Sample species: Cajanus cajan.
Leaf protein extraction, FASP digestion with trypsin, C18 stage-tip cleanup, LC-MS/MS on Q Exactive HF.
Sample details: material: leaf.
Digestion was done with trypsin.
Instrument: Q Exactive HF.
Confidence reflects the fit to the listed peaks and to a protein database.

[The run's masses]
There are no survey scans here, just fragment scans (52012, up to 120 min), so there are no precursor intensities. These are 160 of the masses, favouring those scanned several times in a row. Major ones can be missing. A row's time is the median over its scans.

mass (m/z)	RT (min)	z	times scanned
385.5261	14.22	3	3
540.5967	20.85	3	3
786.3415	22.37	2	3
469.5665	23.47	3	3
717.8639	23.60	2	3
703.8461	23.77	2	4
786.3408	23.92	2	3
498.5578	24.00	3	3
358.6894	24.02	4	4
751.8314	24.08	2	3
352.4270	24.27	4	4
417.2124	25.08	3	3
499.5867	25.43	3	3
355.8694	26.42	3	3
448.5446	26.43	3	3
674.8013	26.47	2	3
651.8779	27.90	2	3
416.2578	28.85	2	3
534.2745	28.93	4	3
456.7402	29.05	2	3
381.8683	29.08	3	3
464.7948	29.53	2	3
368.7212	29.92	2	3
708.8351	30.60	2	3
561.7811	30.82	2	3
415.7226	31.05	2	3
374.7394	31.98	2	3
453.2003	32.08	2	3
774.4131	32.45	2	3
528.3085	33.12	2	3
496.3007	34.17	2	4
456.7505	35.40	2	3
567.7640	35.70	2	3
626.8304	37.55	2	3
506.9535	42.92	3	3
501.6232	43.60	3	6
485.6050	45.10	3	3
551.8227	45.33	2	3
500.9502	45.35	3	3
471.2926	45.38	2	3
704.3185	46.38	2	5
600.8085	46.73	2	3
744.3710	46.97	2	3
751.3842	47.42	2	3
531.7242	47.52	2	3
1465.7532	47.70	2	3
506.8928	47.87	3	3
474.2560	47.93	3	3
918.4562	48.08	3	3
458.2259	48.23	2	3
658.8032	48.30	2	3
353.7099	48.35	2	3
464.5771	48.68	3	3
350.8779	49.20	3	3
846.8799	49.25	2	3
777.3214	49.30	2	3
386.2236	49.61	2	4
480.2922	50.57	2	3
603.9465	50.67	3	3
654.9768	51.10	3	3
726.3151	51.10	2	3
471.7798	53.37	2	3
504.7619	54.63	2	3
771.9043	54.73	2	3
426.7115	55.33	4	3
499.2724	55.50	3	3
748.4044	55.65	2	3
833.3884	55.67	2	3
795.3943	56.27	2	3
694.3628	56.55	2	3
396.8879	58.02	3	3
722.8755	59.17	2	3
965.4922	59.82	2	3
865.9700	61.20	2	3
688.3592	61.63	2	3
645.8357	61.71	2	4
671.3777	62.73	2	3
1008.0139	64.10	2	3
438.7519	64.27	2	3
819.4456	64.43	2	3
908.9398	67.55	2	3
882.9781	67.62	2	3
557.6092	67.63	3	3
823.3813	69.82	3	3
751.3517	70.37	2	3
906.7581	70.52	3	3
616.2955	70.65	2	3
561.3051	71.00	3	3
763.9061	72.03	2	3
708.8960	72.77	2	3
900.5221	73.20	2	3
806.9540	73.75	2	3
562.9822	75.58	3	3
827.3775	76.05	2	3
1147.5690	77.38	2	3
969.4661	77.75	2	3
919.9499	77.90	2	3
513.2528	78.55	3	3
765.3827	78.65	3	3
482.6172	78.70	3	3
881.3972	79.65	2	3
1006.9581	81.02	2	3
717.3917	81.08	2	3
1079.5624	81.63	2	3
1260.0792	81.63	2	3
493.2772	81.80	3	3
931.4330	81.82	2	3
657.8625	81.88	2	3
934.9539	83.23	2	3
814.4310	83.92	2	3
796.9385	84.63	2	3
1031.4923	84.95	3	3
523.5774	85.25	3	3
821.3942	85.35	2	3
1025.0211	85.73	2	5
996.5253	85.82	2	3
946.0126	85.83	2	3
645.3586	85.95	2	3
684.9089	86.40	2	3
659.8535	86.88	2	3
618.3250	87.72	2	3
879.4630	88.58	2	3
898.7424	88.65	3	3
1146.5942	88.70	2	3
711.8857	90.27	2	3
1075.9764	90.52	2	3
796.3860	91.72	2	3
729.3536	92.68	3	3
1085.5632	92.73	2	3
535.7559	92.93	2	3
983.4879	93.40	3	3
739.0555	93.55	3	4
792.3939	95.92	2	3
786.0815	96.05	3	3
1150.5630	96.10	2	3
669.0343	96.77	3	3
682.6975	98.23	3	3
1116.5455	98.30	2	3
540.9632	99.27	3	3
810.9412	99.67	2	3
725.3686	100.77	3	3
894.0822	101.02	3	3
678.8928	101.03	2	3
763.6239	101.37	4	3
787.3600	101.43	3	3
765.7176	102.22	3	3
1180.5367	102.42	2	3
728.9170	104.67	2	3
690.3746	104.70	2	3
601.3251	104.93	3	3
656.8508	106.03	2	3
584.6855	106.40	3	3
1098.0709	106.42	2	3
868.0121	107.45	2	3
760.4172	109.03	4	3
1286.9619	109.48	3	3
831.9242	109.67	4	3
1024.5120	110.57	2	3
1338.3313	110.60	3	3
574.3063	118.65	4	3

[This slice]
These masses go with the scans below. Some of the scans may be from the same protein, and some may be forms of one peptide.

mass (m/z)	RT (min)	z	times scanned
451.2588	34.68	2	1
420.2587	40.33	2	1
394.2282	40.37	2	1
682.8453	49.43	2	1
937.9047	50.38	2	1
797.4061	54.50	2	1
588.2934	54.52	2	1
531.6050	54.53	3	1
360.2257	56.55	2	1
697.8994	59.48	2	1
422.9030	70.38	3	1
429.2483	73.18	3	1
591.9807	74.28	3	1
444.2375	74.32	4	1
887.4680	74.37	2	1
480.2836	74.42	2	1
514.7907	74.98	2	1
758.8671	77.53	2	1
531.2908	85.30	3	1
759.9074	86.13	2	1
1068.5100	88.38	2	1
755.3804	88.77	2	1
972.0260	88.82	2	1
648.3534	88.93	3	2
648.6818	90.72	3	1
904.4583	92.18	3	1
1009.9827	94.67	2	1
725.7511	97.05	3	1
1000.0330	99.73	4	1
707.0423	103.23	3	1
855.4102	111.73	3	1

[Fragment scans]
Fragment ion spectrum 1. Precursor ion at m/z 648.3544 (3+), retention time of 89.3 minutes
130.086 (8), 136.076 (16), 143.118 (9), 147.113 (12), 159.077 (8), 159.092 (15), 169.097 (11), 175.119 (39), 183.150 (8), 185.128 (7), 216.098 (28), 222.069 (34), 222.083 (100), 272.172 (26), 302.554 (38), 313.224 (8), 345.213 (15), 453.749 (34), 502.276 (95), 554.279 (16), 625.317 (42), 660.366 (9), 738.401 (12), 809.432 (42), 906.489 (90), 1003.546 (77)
Shortlist:
* TGGLGDVLGGLPPALAANGHR [probable]
From: Granule-bound starch synthase 1, chloroplastic/amyloplastic (KK1_002097, A0A151SMA7)
Matched peaks:
159.077	b2
169.097	internal-PA
175.119	y1
185.128	internal-AL
216.098	b3
453.749	y9^2+
502.276	y10^2+
554.279	y5
625.317	y6
738.401	y7
809.432	y8
906.489	y9
1003.546	y10

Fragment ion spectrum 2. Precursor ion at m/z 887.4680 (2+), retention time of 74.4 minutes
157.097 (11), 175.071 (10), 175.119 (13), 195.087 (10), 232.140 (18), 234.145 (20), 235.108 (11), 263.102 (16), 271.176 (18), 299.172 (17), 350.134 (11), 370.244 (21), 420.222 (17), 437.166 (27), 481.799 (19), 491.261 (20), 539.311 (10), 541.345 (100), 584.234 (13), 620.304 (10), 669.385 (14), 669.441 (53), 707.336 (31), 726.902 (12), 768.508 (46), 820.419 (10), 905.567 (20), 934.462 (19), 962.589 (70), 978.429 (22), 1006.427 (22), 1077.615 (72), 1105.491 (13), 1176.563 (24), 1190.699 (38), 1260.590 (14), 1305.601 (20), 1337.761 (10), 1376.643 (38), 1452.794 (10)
Shortlist:
* SSFDFIDGHVKPVIGR [confident]
From: Granule-bound starch synthase 1, chloroplastic/amyloplastic (KK1_002097, A0A151SMA7)
Matched peaks:
175.071	b2
175.119	y1
195.087	internal-GH
232.140	y2
235.108	internal-SF
263.102	internal-FD
350.134	internal-SFD
437.166	b4
481.799	y9^2+
539.311	y10^2+
541.345	y5
584.234	b5
669.385	y12^2+
669.441	y6
726.902	y13^2+
768.508	y7
905.567	y8
962.589	y9
978.429	a9
1006.427	b9
1077.615	y10
1105.491	b10
1190.699	y11
1337.761	y12
1452.794	y13

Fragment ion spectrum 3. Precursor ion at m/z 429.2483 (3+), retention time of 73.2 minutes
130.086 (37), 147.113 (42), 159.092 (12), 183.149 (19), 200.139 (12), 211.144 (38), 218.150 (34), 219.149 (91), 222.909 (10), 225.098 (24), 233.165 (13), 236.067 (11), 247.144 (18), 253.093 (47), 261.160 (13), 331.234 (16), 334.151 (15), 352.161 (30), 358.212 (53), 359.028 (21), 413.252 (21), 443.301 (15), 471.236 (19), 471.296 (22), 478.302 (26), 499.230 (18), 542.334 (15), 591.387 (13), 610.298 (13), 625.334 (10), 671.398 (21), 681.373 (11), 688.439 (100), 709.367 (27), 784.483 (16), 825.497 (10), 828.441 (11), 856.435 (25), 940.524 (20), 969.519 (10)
Shortlist:
* VFVDHPLFLAK [confident]
From: Granule-bound starch synthase 1, chloroplastic/amyloplastic (KK1_002097, A0A151SMA7)
Matched peaks:
130.086	y1-NH3
147.113	y1
183.149	internal-PL-CO
200.139	y2-H2O
211.144	internal-PL
218.150	y2
219.149	a2
225.098	internal-DH-CO
233.165	internal-LF-CO
247.144	b2
253.093	internal-DH
261.160	internal-LF
331.234	y3
352.161	internal-VDH
358.212	internal-PLF
413.252	y7^2+
471.296	internal-PLFL
478.302	y4
499.230	internal-FVDH
542.334	internal-PLFLA
591.387	y5
688.439	y6
825.497	y7
940.524	y8

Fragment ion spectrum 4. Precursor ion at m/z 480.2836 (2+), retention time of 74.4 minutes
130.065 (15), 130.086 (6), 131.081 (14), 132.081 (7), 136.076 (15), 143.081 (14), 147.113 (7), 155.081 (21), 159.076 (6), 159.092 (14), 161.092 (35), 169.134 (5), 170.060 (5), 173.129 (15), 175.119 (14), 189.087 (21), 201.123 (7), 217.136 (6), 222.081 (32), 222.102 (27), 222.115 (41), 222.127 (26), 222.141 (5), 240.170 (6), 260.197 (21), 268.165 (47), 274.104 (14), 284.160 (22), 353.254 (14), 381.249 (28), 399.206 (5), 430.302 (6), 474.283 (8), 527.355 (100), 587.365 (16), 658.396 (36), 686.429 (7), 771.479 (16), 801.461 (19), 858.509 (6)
Shortlist:
* TSLMPGILK [confident]
From: phenylalanine--tRNA ligase (KK1_002997, A0A151SPI4)
Matched peaks:
130.086	y1-NH3
147.113	y1
161.092	a2
189.087	b2
260.197	y2
268.165	internal-PGI
284.160	b3-H2O
381.249	internal-PGIL
399.206	internal-LMPG
430.302	y4
527.355	y5
658.396	y6
771.479	y7
858.509	y8

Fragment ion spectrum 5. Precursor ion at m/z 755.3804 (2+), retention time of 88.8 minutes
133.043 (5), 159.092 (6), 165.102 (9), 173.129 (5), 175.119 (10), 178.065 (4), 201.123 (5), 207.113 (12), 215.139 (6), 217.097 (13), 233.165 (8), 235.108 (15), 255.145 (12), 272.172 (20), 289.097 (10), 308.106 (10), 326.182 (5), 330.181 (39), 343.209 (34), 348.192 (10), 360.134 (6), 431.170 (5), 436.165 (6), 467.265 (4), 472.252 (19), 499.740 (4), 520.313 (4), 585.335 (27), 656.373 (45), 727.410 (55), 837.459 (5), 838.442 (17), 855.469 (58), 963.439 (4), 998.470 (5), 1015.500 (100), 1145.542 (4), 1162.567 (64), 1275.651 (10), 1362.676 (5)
Shortlist:
* FSLFC[+57.0215]QAALEAPR [confident]
From: Granule-bound starch synthase 1, chloroplastic/amyloplastic (KK1_002097, A0A151SMA7)
Matched peaks:
133.043	imm. C(cam)
173.129	internal-SL-CO
175.119	y1
201.123	internal-SL
207.113	a2
217.097	b2-H2O
235.108	b2
255.145	y2-NH3
272.172	y2
289.097	internal-C[+57.0215]Q
308.106	internal-FC[+57.0215]
326.182	y3-NH3
330.181	b3-H2O
343.209	y3
348.192	b3
360.134	internal-C[+57.0215]QA
431.170	internal-C[+57.0215]QAA
436.165	internal-FC[+57.0215]Q
472.252	y4
499.740	y9-NH3^2+
585.335	y5
656.373	y6
727.410	y7
837.459	y8-H2O
838.442	y8-NH3
855.469	y8
998.470	y9-NH3
1015.500	y9
1145.542	y10-NH3
1162.567	y10
1275.651	y11
1362.676	y12

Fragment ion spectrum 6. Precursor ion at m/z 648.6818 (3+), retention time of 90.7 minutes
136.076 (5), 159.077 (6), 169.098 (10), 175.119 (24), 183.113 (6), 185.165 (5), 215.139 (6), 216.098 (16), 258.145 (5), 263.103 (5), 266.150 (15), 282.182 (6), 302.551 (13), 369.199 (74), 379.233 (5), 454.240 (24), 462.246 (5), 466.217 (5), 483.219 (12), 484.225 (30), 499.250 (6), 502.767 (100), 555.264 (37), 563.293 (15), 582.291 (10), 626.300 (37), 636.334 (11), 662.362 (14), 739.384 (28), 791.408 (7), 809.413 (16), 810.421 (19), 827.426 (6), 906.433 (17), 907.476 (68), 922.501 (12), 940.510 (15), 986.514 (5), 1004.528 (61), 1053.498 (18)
Against scan 1, the neutral mass is about 0.98 Da heavier. The peaks in common include that scan's b2, b3 and y1. Moved by the same mass: that scan's y5 to 555.264, y6 to 626.300, y7 to 739.384, y8 to 810.421, y9 to 907.476.
Shortlist:
* TGGLGDVLGGLPPALAAN[+0.9840]GHR [confident]
From: Granule-bound starch synthase 1, chloroplastic/amyloplastic (KK1_002097, A0A151SMA7)
Matched peaks:
159.077	b2
169.098	internal-PA
175.119	y1
216.098	b3
266.150	internal-PPA
282.182	internal-PAL
369.199	y3
379.233	internal-LPPA
454.240	y9^2+
466.217	y4-H2O
483.219	b6-H2O
484.225	y4
502.767	y10^2+
555.264	y5
582.291	b7-H2O
626.300	y6
739.384	y7
809.413	b10-H2O
810.421	y8
827.426	b10
907.476	y9
922.501	b11-H2O
940.510	b11
1004.528	y10

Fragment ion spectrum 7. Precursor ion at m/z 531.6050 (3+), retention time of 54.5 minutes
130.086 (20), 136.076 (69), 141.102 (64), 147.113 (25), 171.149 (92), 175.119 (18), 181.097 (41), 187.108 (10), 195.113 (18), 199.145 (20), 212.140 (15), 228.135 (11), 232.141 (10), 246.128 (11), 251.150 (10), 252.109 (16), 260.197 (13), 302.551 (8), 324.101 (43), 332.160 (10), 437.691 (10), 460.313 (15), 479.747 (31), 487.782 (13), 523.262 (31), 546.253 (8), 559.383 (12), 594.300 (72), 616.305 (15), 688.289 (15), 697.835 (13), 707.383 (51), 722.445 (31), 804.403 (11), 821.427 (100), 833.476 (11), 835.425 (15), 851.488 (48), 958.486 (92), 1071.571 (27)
Shortlist:
* VVYC[+57.0215]IHNIAYQGR [confident]
From: Granule-bound starch synthase 1, chloroplastic/amyloplastic (KK1_002097, A0A151SMA7)
Matched peaks:
136.076	imm. Y
171.149	a2
175.119	y1
199.145	b2
228.135	internal-NI
232.141	y2
251.150	internal-IH
252.109	internal-HN
324.101	internal-YC[+57.0215]
479.747	y8^2+
523.262	y4
594.300	y5
616.305	y10^2+
697.835	y11^2+
707.383	y6
804.403	y7-NH3
821.427	y7
958.486	y8
1071.571	y9

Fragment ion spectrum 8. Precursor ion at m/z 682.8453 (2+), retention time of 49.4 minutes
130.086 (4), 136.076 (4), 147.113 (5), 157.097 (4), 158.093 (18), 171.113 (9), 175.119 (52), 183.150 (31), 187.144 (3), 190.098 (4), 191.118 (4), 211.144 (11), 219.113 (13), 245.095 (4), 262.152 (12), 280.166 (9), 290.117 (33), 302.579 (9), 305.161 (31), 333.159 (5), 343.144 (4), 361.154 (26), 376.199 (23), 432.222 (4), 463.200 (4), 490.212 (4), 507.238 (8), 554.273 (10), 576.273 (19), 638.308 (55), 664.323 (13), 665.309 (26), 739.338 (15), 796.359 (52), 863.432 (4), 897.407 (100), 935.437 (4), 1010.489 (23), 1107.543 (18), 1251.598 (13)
Shortlist:
* IGSPITGYGQESR [confident]
From: Mitochondrial import inner membrane translocase subunit Tim21 (KK1_035508, A0A151RKR5)
Matched peaks:
136.076	imm. Y
158.093	y1-NH3
171.113	b2
175.119	y1
183.150	internal-PI-CO
211.144	internal-PI
262.152	y2
554.273	y10^2+
576.273	y5
739.338	y6
796.359	y7
897.407	y8
1010.489	y9
1107.543	y10
1251.598	y12

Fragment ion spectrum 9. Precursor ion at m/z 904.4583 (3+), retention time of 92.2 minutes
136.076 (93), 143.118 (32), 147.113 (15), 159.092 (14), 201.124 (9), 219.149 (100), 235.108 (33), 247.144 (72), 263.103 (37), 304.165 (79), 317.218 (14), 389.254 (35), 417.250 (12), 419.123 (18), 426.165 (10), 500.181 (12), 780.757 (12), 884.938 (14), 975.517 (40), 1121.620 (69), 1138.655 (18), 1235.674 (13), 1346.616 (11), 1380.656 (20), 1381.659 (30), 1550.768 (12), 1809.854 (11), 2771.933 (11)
Shortlist:
* FVGIVNGMDVQEWNPSTDKYIAVK selected as M+1 [probable]
From: Granule-bound starch synthase 1, chloroplastic/amyloplastic (KK1_002097, A0A151SMA7)
Matched peaks:
136.076	imm. Y
147.113	y1
159.092	imm. W
219.149	a2
247.144	b2
304.165	b3
317.218	y3
389.254	a4
417.250	b4
1121.620	y10
1235.674	y11

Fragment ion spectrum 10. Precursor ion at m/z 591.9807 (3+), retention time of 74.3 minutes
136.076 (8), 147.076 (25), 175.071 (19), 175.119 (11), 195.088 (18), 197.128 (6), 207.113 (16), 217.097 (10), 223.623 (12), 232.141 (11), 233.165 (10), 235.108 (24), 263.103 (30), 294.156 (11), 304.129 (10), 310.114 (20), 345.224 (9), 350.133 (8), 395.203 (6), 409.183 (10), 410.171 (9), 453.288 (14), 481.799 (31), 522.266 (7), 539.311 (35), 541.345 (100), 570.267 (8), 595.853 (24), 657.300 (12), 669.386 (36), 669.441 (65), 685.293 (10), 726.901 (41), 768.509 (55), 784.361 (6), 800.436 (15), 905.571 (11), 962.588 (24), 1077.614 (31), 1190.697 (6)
Same neutral mass as scan 2, in a different charge state and at about the same time. Shared peaks include scan 2's y8, y9, y9^2+, y10, y10^2+, y11, y12^2+ and y13^2+.
Shortlist:
* SSFDFIDGHVKPVIGR [confident]
From: Granule-bound starch synthase 1, chloroplastic/amyloplastic (KK1_002097, A0A151SMA7)
Matched peaks:
147.076	a2
175.071	b2
175.119	y1
195.088	internal-GH
197.128	internal-PV
207.113	internal-SF-CO
217.097	internal-SF-H2O
232.141	y2
235.108	internal-SF
263.103	internal-FD
294.156	internal-GHV
304.129	b3-H2O
310.114	internal-DGH
345.224	y3
350.133	internal-SFD
409.183	internal-DGHV
410.171	internal-FDF
453.288	y8^2+
481.799	y9^2+
539.311	y10^2+
541.345	y5
595.853	y11^2+
669.386	y12^2+
669.441	y6
726.901	y13^2+
768.509	y7
800.436	y14^2+
905.571	y8
962.588	y9
1077.614	y10
1190.697	y11

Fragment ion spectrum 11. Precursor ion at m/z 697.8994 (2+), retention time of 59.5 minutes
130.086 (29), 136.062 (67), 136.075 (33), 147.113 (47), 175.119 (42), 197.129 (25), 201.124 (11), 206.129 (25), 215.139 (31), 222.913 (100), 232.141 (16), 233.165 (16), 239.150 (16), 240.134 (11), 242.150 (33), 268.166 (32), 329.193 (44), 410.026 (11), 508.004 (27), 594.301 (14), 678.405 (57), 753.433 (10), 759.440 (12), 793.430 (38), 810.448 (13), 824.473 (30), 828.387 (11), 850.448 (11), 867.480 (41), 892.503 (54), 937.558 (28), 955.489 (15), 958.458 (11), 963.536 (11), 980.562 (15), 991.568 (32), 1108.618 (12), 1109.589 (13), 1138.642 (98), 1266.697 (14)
Shortlist:
* KQFVVDVLHPGR [confident]
From: 40S ribosomal protein S24 (KK1_011102, A0A151TXT6)
Matched peaks:
175.119	y1
232.141	y2
239.150	b2-H2O
240.134	b2-NH3
329.193	y3
678.405	y6
793.430	y7
892.503	y8
991.568	y9
1138.642	y10
1266.697	y11

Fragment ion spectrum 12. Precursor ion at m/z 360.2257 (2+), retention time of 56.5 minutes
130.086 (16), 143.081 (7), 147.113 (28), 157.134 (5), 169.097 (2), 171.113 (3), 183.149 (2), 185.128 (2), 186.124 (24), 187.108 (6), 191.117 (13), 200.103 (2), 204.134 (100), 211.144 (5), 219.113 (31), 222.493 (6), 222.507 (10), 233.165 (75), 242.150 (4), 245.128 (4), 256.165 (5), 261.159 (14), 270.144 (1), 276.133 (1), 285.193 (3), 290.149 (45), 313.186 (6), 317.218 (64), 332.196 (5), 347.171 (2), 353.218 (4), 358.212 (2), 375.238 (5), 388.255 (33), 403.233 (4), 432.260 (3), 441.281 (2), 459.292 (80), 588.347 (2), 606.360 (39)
Shortlist:
* LFAALGK [confident]
From: phenylalanine--tRNA ligase (KK1_002997, A0A151SPI4)
Matched peaks:
130.086	y1-NH3
143.081	internal-AA
147.113	y1
157.134	internal-AL-CO
171.113	internal-LG
185.128	internal-AL
186.124	y2-H2O
187.108	y2-NH3
191.117	internal-FA-CO
204.134	y2
219.113	internal-FA
233.165	a2
242.150	internal-ALG
256.165	internal-AAL
261.159	b2
290.149	internal-FAA
313.186	internal-AALG
317.218	y3
332.196	b3
375.238	a4
388.255	y4
403.233	b4
459.292	y5
606.360	y6

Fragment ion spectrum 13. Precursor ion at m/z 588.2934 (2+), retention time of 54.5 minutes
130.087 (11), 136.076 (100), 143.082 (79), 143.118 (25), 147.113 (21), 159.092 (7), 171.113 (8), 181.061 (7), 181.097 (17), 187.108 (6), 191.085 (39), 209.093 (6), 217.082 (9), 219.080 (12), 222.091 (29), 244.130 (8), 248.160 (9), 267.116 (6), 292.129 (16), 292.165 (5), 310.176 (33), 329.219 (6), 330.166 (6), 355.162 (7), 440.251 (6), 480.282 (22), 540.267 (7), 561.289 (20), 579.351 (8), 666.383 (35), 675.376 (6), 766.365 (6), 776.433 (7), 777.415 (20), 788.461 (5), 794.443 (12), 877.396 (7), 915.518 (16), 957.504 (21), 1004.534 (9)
Shortlist:
* SMYQSVGIYK [confident]
From: Granule-bound starch synthase 1, chloroplastic/amyloplastic (KK1_002097, A0A151SMA7)
Matched peaks:
130.087	y1-NH3
136.076	imm. Y
143.118	internal-GI-CO
147.113	y1
171.113	internal-GI
187.108	internal-SV
191.085	a2
219.080	b2
244.130	internal-SVG
292.129	internal-YQ
292.165	y2-H2O
310.176	y2
480.282	y4
579.351	y5
666.383	y6
776.433	y7-H2O
777.415	y7-NH3
794.443	y7
957.504	y8

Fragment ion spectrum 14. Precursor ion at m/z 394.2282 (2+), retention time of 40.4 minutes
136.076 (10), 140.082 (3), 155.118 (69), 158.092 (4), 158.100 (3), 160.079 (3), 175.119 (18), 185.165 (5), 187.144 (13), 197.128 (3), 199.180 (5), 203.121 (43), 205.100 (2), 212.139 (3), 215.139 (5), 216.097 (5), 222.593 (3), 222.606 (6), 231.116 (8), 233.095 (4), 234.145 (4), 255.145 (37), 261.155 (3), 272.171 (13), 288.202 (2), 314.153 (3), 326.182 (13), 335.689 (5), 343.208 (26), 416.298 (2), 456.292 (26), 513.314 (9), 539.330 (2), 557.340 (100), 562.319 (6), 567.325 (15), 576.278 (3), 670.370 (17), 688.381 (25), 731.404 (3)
Shortlist:
* VMTIAPR [confident]
From: Granule-bound starch synthase 1, chloroplastic/amyloplastic (KK1_002097, A0A151SMA7)
Matched peaks:
158.092	y1-NH3
175.119	y1
187.144	internal-TI-CO
197.128	internal-TI-H2O
203.121	a2
205.100	internal-MT-CO
215.139	internal-TI
231.116	b2
233.095	internal-MT
255.145	y2-NH3
272.171	y2
314.153	b3-H2O
326.182	y3-NH3
335.689	y6-H2O^2+
343.208	y3
456.292	y4
539.330	y5-H2O
557.340	y5
670.370	y6-H2O
688.381	y6

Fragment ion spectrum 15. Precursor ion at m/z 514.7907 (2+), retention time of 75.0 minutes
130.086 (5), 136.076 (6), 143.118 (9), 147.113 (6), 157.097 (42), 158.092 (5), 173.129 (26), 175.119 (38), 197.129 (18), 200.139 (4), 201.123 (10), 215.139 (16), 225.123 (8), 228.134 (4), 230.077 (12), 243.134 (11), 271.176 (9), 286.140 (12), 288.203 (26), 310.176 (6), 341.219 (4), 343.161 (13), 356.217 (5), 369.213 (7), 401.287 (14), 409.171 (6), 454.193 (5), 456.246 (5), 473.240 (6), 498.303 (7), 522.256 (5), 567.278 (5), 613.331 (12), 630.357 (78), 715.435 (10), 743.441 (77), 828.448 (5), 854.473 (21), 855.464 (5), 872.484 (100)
Shortlist:
* GVELDNILR [confident]
From: Granule-bound starch synthase 1, chloroplastic/amyloplastic (KK1_002097, A0A151SMA7)
Matched peaks:
157.097	b2
158.092	y1-NH3
175.119	y1
200.139	internal-NI-CO
215.139	internal-EL-CO
225.123	internal-EL-H2O
228.134	internal-NI
230.077	internal-DN
243.134	internal-EL
271.176	y2-NH3
286.140	b3
288.203	y2
341.219	internal-NIL
343.161	internal-LDN
401.287	y3
456.246	internal-LDNI
498.303	y4-NH3
613.331	y5-NH3
630.357	y5
743.441	y6
855.464	y7-NH3
872.484	y7

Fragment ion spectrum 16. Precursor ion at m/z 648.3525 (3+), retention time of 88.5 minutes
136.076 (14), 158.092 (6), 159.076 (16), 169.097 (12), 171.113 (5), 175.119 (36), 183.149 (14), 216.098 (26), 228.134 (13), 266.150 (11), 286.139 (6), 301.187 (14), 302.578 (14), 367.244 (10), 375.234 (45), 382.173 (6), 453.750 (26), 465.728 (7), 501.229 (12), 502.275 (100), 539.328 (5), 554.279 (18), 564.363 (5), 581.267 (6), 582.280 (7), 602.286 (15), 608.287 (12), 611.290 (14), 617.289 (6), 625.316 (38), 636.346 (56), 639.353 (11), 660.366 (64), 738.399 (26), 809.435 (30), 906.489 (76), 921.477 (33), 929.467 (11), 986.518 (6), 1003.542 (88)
Same precursor as scan 1. Recurring here: that scan's y5, y6, y7, y8, y9, y9^2+, y10 and y10^2+.
Shortlist:
* TGGLGDVLGGLPPALAANGHR [confident]
From: Granule-bound starch synthase 1, chloroplastic/amyloplastic (KK1_002097, A0A151SMA7)
Matched peaks:
158.092	y1-NH3
159.076	b2
169.097	internal-PA
171.113	internal-GL
175.119	y1
216.098	b3
228.134	internal-GGL
266.150	internal-PPA
286.139	internal-LGD
453.750	y9^2+
501.229	b6
502.275	y10^2+
554.279	y5
608.287	y6-NH3
625.316	y6
738.399	y7
809.435	y8
906.489	y9
986.518	y10-NH3
1003.542	y10

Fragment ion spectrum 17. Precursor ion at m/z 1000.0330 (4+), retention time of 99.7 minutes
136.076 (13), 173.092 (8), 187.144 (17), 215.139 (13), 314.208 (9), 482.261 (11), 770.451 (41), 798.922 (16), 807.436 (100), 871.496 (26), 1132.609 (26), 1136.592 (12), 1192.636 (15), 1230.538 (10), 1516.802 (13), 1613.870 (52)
Shortlist:
* TLVAIGTHDLDKLQGPFTYEALPPSSINFTPLKQER [possible]
From: phenylalanine--tRNA ligase (KK1_002997, A0A151SPI4), if the peptide is right
Matched peaks:
136.076	imm. Y
187.144	a2
215.139	b2
314.208	b3
482.261	internal-PPSSI
770.451	y6
798.922	y14-NH3^2+
807.436	y14^2+
871.496	y7
1132.609	y9
1136.592	b11
1192.636	b22^2+
1516.802	y13
1613.870	y14

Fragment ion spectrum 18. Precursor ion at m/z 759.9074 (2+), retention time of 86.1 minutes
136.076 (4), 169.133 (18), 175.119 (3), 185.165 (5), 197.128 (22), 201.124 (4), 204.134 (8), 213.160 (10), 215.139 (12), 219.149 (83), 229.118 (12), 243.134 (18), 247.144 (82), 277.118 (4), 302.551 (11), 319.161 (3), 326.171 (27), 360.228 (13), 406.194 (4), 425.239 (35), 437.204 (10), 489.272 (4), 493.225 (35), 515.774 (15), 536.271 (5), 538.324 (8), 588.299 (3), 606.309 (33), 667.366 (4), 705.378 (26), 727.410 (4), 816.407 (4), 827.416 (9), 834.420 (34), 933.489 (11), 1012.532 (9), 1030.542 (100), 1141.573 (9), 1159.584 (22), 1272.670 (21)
Shortlist:
* FVIEPVEVISSDGK [confident]
From: phenylalanine--tRNA ligase (KK1_002997, A0A151SPI4)
Matched peaks:
169.133	internal-PV-CO
185.165	internal-VI-CO
197.128	internal-PV
201.124	internal-IS
204.134	y2
213.160	internal-VI
215.139	internal-IE-CO
219.149	a2
229.118	internal-VE
243.134	internal-IE
247.144	b2
319.161	y3
326.171	internal-EPV
360.228	b3
406.194	y4
425.239	internal-PVEV
489.272	b4
493.225	y5
515.774	y10^2+
538.324	internal-PVEVI
588.299	y6-H2O
606.309	y6
705.378	y7
816.407	y8-H2O
834.420	y8
933.489	y9
1012.532	y10-H2O
1030.542	y10
1141.573	y11-H2O
1159.584	y11
1272.670	y12

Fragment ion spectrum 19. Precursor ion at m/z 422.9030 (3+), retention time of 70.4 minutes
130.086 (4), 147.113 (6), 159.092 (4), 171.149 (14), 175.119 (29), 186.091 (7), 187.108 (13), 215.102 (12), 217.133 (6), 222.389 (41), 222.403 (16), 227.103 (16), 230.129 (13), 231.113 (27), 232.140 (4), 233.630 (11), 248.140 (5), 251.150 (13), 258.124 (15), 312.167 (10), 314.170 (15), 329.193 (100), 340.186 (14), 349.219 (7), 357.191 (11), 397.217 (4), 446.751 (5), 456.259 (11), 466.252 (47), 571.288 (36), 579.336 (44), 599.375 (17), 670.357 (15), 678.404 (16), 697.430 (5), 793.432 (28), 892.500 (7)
Against scan 11, this peptide measures about 128.10 Da lighter. The peaks in common include that scan's y1, y2, y3, y6, y7 and y8.
Shortlist:
* QFVVDVLHPGR [confident]
From: 40S ribosomal protein S24 (KK1_011102, A0A151TXT6)
Matched peaks:
175.119	y1
187.108	internal-VD-CO
215.102	internal-VD
232.140	y2
233.630	y4^2+
248.140	a2
251.150	internal-LH
258.124	b2-H2O
312.167	y3-NH3
314.170	internal-VVD
329.193	y3
357.191	b3-H2O
397.217	y7^2+
446.751	y8^2+
456.259	b4-H2O
466.252	y4
571.288	b5-H2O
579.336	y5
670.357	b6-H2O
678.404	y6
793.432	y7
892.500	y8

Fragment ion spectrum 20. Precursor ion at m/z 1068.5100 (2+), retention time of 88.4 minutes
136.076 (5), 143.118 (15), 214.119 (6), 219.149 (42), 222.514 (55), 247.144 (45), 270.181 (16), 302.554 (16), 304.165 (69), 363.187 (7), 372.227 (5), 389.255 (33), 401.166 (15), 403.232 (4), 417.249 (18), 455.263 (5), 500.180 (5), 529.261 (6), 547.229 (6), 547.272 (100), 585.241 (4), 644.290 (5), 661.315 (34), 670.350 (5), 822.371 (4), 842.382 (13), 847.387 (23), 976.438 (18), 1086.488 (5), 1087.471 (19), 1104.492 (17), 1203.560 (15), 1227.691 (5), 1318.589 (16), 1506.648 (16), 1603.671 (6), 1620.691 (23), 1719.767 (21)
Shortlist:
* FVGIVNGMDVQEWNPSTDK [confident]
From: Granule-bound starch synthase 1, chloroplastic/amyloplastic (KK1_002097, A0A151SMA7)
Matched peaks:
214.119	internal-VN
219.149	a2
247.144	b2
270.181	internal-VGI
304.165	b3
363.187	y3
389.255	a4
401.166	internal-PSTD
417.249	b4
529.261	y5-H2O
547.272	y5
644.290	y6-NH3
661.315	y6
670.350	b7-NH3
847.387	y7
976.438	y8
1086.488	y9-H2O
1087.471	y9-NH3
1104.492	y9
1203.560	y10
1318.589	y11
1506.648	y13
1603.671	y14-NH3
1620.691	y14
1719.767	y15

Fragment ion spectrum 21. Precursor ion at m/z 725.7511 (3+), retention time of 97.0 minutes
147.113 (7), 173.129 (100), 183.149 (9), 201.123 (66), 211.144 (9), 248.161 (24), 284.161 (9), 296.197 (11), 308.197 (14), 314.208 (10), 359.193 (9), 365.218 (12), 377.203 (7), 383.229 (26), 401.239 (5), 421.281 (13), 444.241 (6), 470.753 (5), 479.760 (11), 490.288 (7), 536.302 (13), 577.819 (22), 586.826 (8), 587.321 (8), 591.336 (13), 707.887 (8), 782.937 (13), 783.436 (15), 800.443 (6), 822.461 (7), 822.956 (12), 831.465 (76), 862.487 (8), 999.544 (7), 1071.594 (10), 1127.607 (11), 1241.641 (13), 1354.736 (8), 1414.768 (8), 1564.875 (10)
Shortlist:
* TVLSLPPIINGAHSAITLETK [confident]
From: phenylalanine--tRNA ligase (KK1_002997, A0A151SPI4)
Matched peaks:
147.113	y1
173.129	a2
183.149	internal-LP-CO
201.123	b2
211.144	internal-LP
248.161	y2
296.197	b3-H2O
308.197	internal-LPP
314.208	b3
359.193	y3-H2O
377.203	y3
383.229	b4-H2O
401.239	b4
421.281	internal-LPPI
490.288	y4
591.336	y5
782.937	y15^2+
783.436	y15^2+ isotope
822.461	y16-H2O^2+
822.956	y16-NH3^2+
831.465	y16^2+
862.487	y8
999.544	y9
1127.607	y11
1241.641	y12
1354.736	y13
1564.875	y15

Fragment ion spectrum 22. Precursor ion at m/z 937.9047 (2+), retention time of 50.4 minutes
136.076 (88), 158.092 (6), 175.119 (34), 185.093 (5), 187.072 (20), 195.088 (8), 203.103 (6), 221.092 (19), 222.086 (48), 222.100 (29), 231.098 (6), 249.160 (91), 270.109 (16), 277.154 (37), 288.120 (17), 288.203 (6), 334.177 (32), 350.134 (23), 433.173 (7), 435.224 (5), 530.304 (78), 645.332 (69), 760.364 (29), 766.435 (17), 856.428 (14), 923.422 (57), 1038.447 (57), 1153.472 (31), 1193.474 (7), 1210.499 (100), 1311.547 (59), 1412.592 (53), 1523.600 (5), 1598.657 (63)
Shortlist:
* IYGQ[+0.9840]TTGDDYDDNQLR [probable]
From: Granule-bound starch synthase 1, chloroplastic/amyloplastic (KK1_002097, A0A151SMA7)
Matched peaks:
136.076	imm. Y
158.092	y1-NH3
175.119	y1
185.093	internal-TT-H2O
187.072	internal-GQ[+0.9840]
203.103	internal-TT
221.092	internal-YG
231.098	internal-Q[+0.9840]T
249.160	a2
270.109	internal-GQ[+0.9840]T-H2O
277.154	b2
288.120	internal-GQ[+0.9840]T
288.203	y2
334.177	b3
350.134	internal-YGQ[+0.9840]
530.304	y4
645.332	y5
760.364	y6
923.422	y7
1038.447	y8
1153.472	y9
1193.474	y10-NH3
1210.499	y10
1311.547	y11
1412.592	y12
1598.657	y14

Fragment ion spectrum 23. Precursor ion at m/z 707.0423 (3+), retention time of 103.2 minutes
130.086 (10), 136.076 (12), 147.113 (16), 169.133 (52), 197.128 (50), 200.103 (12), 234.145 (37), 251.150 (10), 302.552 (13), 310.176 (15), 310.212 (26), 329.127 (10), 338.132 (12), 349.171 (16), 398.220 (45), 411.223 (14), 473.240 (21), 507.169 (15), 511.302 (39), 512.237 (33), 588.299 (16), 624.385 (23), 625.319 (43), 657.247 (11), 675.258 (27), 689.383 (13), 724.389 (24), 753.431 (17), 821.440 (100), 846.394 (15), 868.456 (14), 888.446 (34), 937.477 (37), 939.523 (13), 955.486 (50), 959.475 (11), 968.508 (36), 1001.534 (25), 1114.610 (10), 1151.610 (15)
Shortlist:
* FLHIIEDSPVFPVLYDSK [confident]
From: phenylalanine--tRNA ligase (KK1_002997, A0A151SPI4)
Matched peaks:
130.086	y1-NH3
136.076	imm. Y
147.113	y1
169.133	internal-PV-CO
197.128	internal-PV
234.145	y2
251.150	internal-LH
310.212	internal-PVL
349.171	y3
398.220	b3
411.223	y7^2+
511.302	b4
512.237	y4
588.299	internal-PVLYD
624.385	b5
625.319	y5
724.389	y6
753.431	b6
821.440	y7
868.456	b7
937.477	b8-H2O
955.486	b8
968.508	y8
1151.610	b10

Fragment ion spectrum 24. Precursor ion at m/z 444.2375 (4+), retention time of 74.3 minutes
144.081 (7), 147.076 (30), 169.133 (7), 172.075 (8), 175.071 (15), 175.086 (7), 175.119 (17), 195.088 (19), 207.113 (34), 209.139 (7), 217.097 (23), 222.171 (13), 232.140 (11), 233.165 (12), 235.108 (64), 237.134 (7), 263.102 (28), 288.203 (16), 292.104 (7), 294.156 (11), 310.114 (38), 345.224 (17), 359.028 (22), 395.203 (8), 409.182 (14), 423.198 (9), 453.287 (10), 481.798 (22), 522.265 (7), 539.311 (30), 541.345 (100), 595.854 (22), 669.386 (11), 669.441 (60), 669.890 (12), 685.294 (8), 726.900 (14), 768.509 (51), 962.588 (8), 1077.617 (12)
Same neutral mass as scan 2, in a different charge state and at about the same time. Shared peaks include that scan's y6, y7, y9, y9^2+, y10, y10^2+, y12^2+ and y13^2+.
Shortlist:
* SSFDFIDGHVKPVIGR [confident]
From: Granule-bound starch synthase 1, chloroplastic/amyloplastic (KK1_002097, A0A151SMA7)
Matched peaks:
147.076	a2
175.071	b2
175.119	y1
195.088	internal-GH
207.113	internal-SF-CO
209.139	internal-HV-CO
217.097	internal-SF-H2O
232.140	y2
235.108	internal-SF
237.134	internal-HV
263.102	internal-FD
294.156	internal-GHV
310.114	internal-DGH
345.224	y3
409.182	internal-DGHV
423.198	internal-IDGH
453.287	y8^2+
481.798	y9^2+
539.311	y10^2+
541.345	y5
595.854	y11^2+
669.386	y12^2+
669.441	y6
669.890	y12^2+ isotope
726.900	y13^2+
768.509	y7
962.588	y9
1077.617	y10

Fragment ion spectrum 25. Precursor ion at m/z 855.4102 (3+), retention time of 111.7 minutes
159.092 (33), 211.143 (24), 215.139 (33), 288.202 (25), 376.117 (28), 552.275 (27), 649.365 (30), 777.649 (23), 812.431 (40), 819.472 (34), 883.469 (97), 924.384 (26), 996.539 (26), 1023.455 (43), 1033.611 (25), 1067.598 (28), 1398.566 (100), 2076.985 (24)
Shortlist:
* SDVLHPC[+57.0215]DVMEDVAIAYGFNAIK [probable]
From: phenylalanine--tRNA ligase (KK1_002997, A0A151SPI4)
Matched peaks:
376.117	internal-MED
552.275	b5
649.365	y6
812.431	y7
883.469	y8
924.384	b8
996.539	y9
1023.455	b9
1067.598	y10
1398.566	b12

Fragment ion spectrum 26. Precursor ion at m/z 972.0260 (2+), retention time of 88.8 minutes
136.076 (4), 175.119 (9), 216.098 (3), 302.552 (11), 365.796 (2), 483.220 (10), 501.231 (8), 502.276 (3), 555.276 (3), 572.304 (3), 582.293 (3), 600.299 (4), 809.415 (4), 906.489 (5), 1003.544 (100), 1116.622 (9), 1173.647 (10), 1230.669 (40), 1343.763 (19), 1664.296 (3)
Same neutral mass as scan 16, at another charge and at about the same time. Shared peaks include scan 16's b3, b6, y1, y9, y10 and y10^2+.
Shortlist:
* TGGLGDVLGGLPPALAANGHR [probable]
From: Granule-bound starch synthase 1, chloroplastic/amyloplastic (KK1_002097, A0A151SMA7)
Matched peaks:
175.119	y1
216.098	b3
483.220	b6-H2O
501.231	b6
502.276	y10^2+
572.304	a7
582.293	b7-H2O
600.299	b7
809.415	b10-H2O
906.489	y9
1003.544	y10
1116.622	y11
1173.647	y12
1230.669	y13
1343.763	y14

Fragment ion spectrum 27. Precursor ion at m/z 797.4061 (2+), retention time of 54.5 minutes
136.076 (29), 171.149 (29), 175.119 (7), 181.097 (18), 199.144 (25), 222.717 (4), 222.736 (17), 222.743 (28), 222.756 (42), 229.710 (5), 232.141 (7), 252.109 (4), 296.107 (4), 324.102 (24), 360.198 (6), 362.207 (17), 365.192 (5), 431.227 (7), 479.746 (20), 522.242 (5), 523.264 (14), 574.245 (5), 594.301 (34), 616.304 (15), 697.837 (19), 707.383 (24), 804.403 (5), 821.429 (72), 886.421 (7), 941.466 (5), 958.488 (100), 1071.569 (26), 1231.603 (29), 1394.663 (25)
Shortlist:
* VVYC[+57.0215]IHNIAYQGR selected as M+1 [confident]
From: Granule-bound starch synthase 1, chloroplastic/amyloplastic (KK1_002097, A0A151SMA7)
Matched peaks:
136.076	imm. Y
171.149	a2
175.119	y1
199.144	b2
232.141	y2
252.109	internal-HN
296.107	internal-YC[+57.0215]-CO
324.102	internal-YC[+57.0215]
360.198	y3
362.207	b3
365.192	internal-IHN
479.746	y8^2+
522.242	b4
523.264	y4
574.245	internal-YC[+57.0215]IH
594.301	y5
616.304	y10^2+
697.837	y11^2+
707.383	y6
804.403	y7-NH3
821.429	y7
886.421	b7
941.466	y8-NH3
958.488	y8
1071.569	y9
1231.603	y10
1394.663	y11

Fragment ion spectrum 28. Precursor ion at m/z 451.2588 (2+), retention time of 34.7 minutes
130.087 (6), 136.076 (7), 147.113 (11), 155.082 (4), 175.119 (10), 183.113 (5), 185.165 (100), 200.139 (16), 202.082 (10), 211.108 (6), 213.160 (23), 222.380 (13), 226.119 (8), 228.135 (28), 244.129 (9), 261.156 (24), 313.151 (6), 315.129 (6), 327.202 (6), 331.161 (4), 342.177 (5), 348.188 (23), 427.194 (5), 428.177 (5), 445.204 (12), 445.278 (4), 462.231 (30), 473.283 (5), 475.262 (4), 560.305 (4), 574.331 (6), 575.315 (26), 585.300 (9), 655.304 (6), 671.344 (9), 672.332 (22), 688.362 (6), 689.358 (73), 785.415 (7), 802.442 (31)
Shortlist:
* VLNLNSNK [confident]
From: Granule-bound starch synthase 1, chloroplastic/amyloplastic (KK1_002097, A0A151SMA7)
Matched peaks:
130.087	y1-NH3
147.113	y1
185.165	a2
200.139	internal-LN-CO
202.082	internal-NS
213.160	b2
228.135	internal-LN
244.129	y2-NH3
261.156	y2
327.202	b3
331.161	y3-NH3
342.177	internal-NLN
348.188	y3
445.204	y4-NH3
462.231	y4
575.315	y5
671.344	y6-H2O
672.332	y6-NH3
689.358	y6
785.415	y7-NH3
802.442	y7

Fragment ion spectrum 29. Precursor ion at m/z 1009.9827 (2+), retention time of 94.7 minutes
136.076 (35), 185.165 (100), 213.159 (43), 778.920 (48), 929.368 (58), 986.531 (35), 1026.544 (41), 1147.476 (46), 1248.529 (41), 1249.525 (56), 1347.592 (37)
Shortlist:
* IVLNTMVTAFSEYC[+57.0215]ENK [probable]
From: phenylalanine--tRNA ligase (KK1_002997, A0A151SPI4)
Matched peaks:
136.076	imm. Y
185.165	a2
213.159	b2
929.368	y7
1147.476	y9
1248.529	y10
1249.525	y10 isotope
1347.592	y11

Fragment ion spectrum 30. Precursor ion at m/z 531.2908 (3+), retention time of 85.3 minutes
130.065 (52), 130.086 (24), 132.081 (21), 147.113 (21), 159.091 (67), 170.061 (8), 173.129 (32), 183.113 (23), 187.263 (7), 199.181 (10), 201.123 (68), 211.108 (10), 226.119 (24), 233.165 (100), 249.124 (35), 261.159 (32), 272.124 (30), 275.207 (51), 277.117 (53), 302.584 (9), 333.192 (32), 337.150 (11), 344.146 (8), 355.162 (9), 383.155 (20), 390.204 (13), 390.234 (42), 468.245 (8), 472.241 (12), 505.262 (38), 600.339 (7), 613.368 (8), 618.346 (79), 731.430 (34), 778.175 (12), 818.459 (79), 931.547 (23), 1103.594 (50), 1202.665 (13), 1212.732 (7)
Shortlist:
* IFEVGDISILDDKK [confident]
From: phenylalanine--tRNA ligase (KK1_002997, A0A151SPI4)
Matched peaks:
130.086	y1-NH3
147.113	y1
173.129	internal-IS-CO
183.113	internal-IS-H2O
201.123	internal-IS
233.165	a2
249.124	internal-FE-CO
261.159	b2
272.124	internal-VGD
275.207	y2
277.117	internal-FE
344.146	internal-LDD
390.204	b3
390.234	y3
472.241	internal-LDDK
505.262	y4
600.339	y5-H2O
618.346	y5
731.430	y6
818.459	y7
931.547	y8
1103.594	y10
1202.665	y11

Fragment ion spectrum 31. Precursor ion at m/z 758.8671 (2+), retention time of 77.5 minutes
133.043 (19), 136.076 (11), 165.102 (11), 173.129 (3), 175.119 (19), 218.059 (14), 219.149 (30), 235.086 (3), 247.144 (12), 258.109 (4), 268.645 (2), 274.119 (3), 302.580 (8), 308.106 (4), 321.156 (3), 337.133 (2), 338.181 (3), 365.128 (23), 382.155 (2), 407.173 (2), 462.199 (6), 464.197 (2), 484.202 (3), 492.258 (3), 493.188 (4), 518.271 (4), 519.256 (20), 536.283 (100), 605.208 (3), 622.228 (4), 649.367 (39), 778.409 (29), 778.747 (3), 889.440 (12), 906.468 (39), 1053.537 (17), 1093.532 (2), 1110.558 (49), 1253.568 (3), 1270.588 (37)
Shortlist:
* VFC[+57.0215]GFQEIPTYR [confident]
From: phenylalanine--tRNA ligase (KK1_002997, A0A151SPI4)
Matched peaks:
133.043	imm. C(cam)
136.076	imm. Y
175.119	y1
218.059	internal-C[+57.0215]G
219.149	a2
247.144	b2
258.109	internal-QE
308.106	internal-FC[+57.0215]
321.156	y2-NH3
338.181	y2
365.128	internal-FC[+57.0215]G
407.173	b3
462.199	internal-GFQE
464.197	b4
493.188	internal-C[+57.0215]GFQ
518.271	y4-H2O
519.256	y4-NH3
536.283	y4
649.367	y5
778.409	y6
889.440	y7-NH3
906.468	y7
1053.537	y8
1093.532	y9-NH3
1110.558	y9
1253.568	y10-NH3
1270.588	y10

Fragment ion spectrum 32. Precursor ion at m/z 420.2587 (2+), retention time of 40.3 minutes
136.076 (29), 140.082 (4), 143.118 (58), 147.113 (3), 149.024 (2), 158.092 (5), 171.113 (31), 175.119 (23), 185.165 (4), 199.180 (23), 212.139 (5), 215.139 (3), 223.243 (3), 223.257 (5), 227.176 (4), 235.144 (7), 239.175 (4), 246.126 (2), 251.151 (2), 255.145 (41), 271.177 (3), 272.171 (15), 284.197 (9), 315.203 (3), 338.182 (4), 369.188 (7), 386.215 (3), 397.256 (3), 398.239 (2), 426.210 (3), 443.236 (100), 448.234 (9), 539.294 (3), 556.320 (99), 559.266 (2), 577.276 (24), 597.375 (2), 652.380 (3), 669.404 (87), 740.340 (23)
Shortlist:
* AVIIGNPR [confident]
From: phenylalanine--tRNA ligase (KK1_002997, A0A151SPI4)
Matched peaks:
143.118	a2
158.092	y1-NH3
171.113	b2
175.119	y1
199.180	internal-II-CO
227.176	internal-II
255.145	y2-NH3
272.171	y2
284.197	b3
369.188	y3-NH3
386.215	y3
398.239	internal-IIGN
426.210	y4-NH3
443.236	y4
539.294	y5-NH3
556.320	y5
652.380	y6-NH3
669.404	y6

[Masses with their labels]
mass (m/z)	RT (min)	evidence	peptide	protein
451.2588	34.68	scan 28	VLNLNSNK	Granule-bound starch synthase 1, chloroplastic/amyloplastic (A0A151SMA7)
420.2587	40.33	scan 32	AVIIGNPR	phenylalanine--tRNA ligase (A0A151SPI4)
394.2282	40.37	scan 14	VMTIAPR	Granule-bound starch synthase 1, chloroplastic/amyloplastic (A0A151SMA7)
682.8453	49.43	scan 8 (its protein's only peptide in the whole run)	IGSPITGYGQESR	Mitochondrial import inner membrane translocase subunit Tim21 (A0A151RKR5) (rests on one peptide)
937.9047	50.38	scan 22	IYGQ[+0.9840]TTGDDYDDNQLR	Granule-bound starch synthase 1, chloroplastic/amyloplastic (A0A151SMA7)
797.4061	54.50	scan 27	VVYC[+57.0215]IHNIAYQGR selected as M+1	Granule-bound starch synthase 1, chloroplastic/amyloplastic (A0A151SMA7)
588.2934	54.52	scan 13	SMYQSVGIYK	Granule-bound starch synthase 1, chloroplastic/amyloplastic (A0A151SMA7)
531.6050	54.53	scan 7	VVYC[+57.0215]IHNIAYQGR	Granule-bound starch synthase 1, chloroplastic/amyloplastic (A0A151SMA7)
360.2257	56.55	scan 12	LFAALGK	phenylalanine--tRNA ligase (A0A151SPI4)
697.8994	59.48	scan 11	KQFVVDVLHPGR	40S ribosomal protein S24 (A0A151TXT6)
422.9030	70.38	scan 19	QFVVDVLHPGR	40S ribosomal protein S24 (A0A151TXT6)
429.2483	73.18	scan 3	VFVDHPLFLAK	Granule-bound starch synthase 1, chloroplastic/amyloplastic (A0A151SMA7)
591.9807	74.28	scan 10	SSFDFIDGHVKPVIGR	Granule-bound starch synthase 1, chloroplastic/amyloplastic (A0A151SMA7)
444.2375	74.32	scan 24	SSFDFIDGHVKPVIGR	Granule-bound starch synthase 1, chloroplastic/amyloplastic (A0A151SMA7)
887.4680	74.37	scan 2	SSFDFIDGHVKPVIGR	Granule-bound starch synthase 1, chloroplastic/amyloplastic (A0A151SMA7)
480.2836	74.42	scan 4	TSLMPGILK	phenylalanine--tRNA ligase (A0A151SPI4)
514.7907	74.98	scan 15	GVELDNILR	Granule-bound starch synthase 1, chloroplastic/amyloplastic (A0A151SMA7)
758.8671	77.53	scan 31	VFC[+57.0215]GFQEIPTYR	phenylalanine--tRNA ligase (A0A151SPI4)
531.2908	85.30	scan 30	IFEVGDISILDDKK	phenylalanine--tRNA ligase (A0A151SPI4)
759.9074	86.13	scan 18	FVIEPVEVISSDGK	phenylalanine--tRNA ligase (A0A151SPI4)
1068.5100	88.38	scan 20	FVGIVNGMDVQEWNPSTDK	Granule-bound starch synthase 1, chloroplastic/amyloplastic (A0A151SMA7)
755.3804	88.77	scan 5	FSLFC[+57.0215]QAALEAPR	Granule-bound starch synthase 1, chloroplastic/amyloplastic (A0A151SMA7)
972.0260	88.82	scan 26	TGGLGDVLGGLPPALAANGHR	Granule-bound starch synthase 1, chloroplastic/amyloplastic (A0A151SMA7)
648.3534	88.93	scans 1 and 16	TGGLGDVLGGLPPALAANGHR	Granule-bound starch synthase 1, chloroplastic/amyloplastic (A0A151SMA7)
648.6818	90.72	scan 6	TGGLGDVLGGLPPALAAN[+0.9840]GHR	Granule-bound starch synthase 1, chloroplastic/amyloplastic (A0A151SMA7)
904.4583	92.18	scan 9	FVGIVNGMDVQEWNPSTDKYIAVK selected as M+1	Granule-bound starch synthase 1, chloroplastic/amyloplastic (A0A151SMA7)
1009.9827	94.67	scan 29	IVLNTMVTAFSEYC[+57.0215]ENK	phenylalanine--tRNA ligase (A0A151SPI4)
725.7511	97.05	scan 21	TVLSLPPIINGAHSAITLETK	phenylalanine--tRNA ligase (A0A151SPI4)
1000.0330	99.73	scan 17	TLVAIGTHDLDKLQGPFTYEALPPSSINFTPLKQER (uncertain)	phenylalanine--tRNA ligase (A0A151SPI4), if the peptide is right
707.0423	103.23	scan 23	FLHIIEDSPVFPVLYDSK	phenylalanine--tRNA ligase (A0A151SPI4)
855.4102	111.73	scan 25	SDVLHPC[+57.0215]DVMEDVAIAYGFNAIK	phenylalanine--tRNA ligase (A0A151SPI4)

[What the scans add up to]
- Scans 1, 2, 3, 5, 6, 7, 9, 10, 13, 14, 15, 16, 20, 22, 24, 26, 27 and 28: 12 peptides of Granule-bound starch synthase 1, chloroplastic/amyloplastic (KK1_002097, A0A151SMA7). These scans cover residues 103-130, 168-178, 187-223, 251-260, 264-276, 293-308, 341-349 and 355-378 of its 616 residues.
- Scans 4, 12, 18, 21, 23, 25, 29, 30, 31 and 32: 10 peptides of phenylalanine--tRNA ligase (KK1_002997, A0A151SPI4). These scans cover residues 11-17, 87-98, 212-229, 231-251, 267-297, 361-383, 448-455, 464-472 and 486-499 of its 603 residues. Scan 17 may belong here too.
- Scans 11 and 19: 2 peptides of 40S ribosomal protein S24 (KK1_011102, A0A151TXT6). These scans cover residues 22-33 of its 137 residues.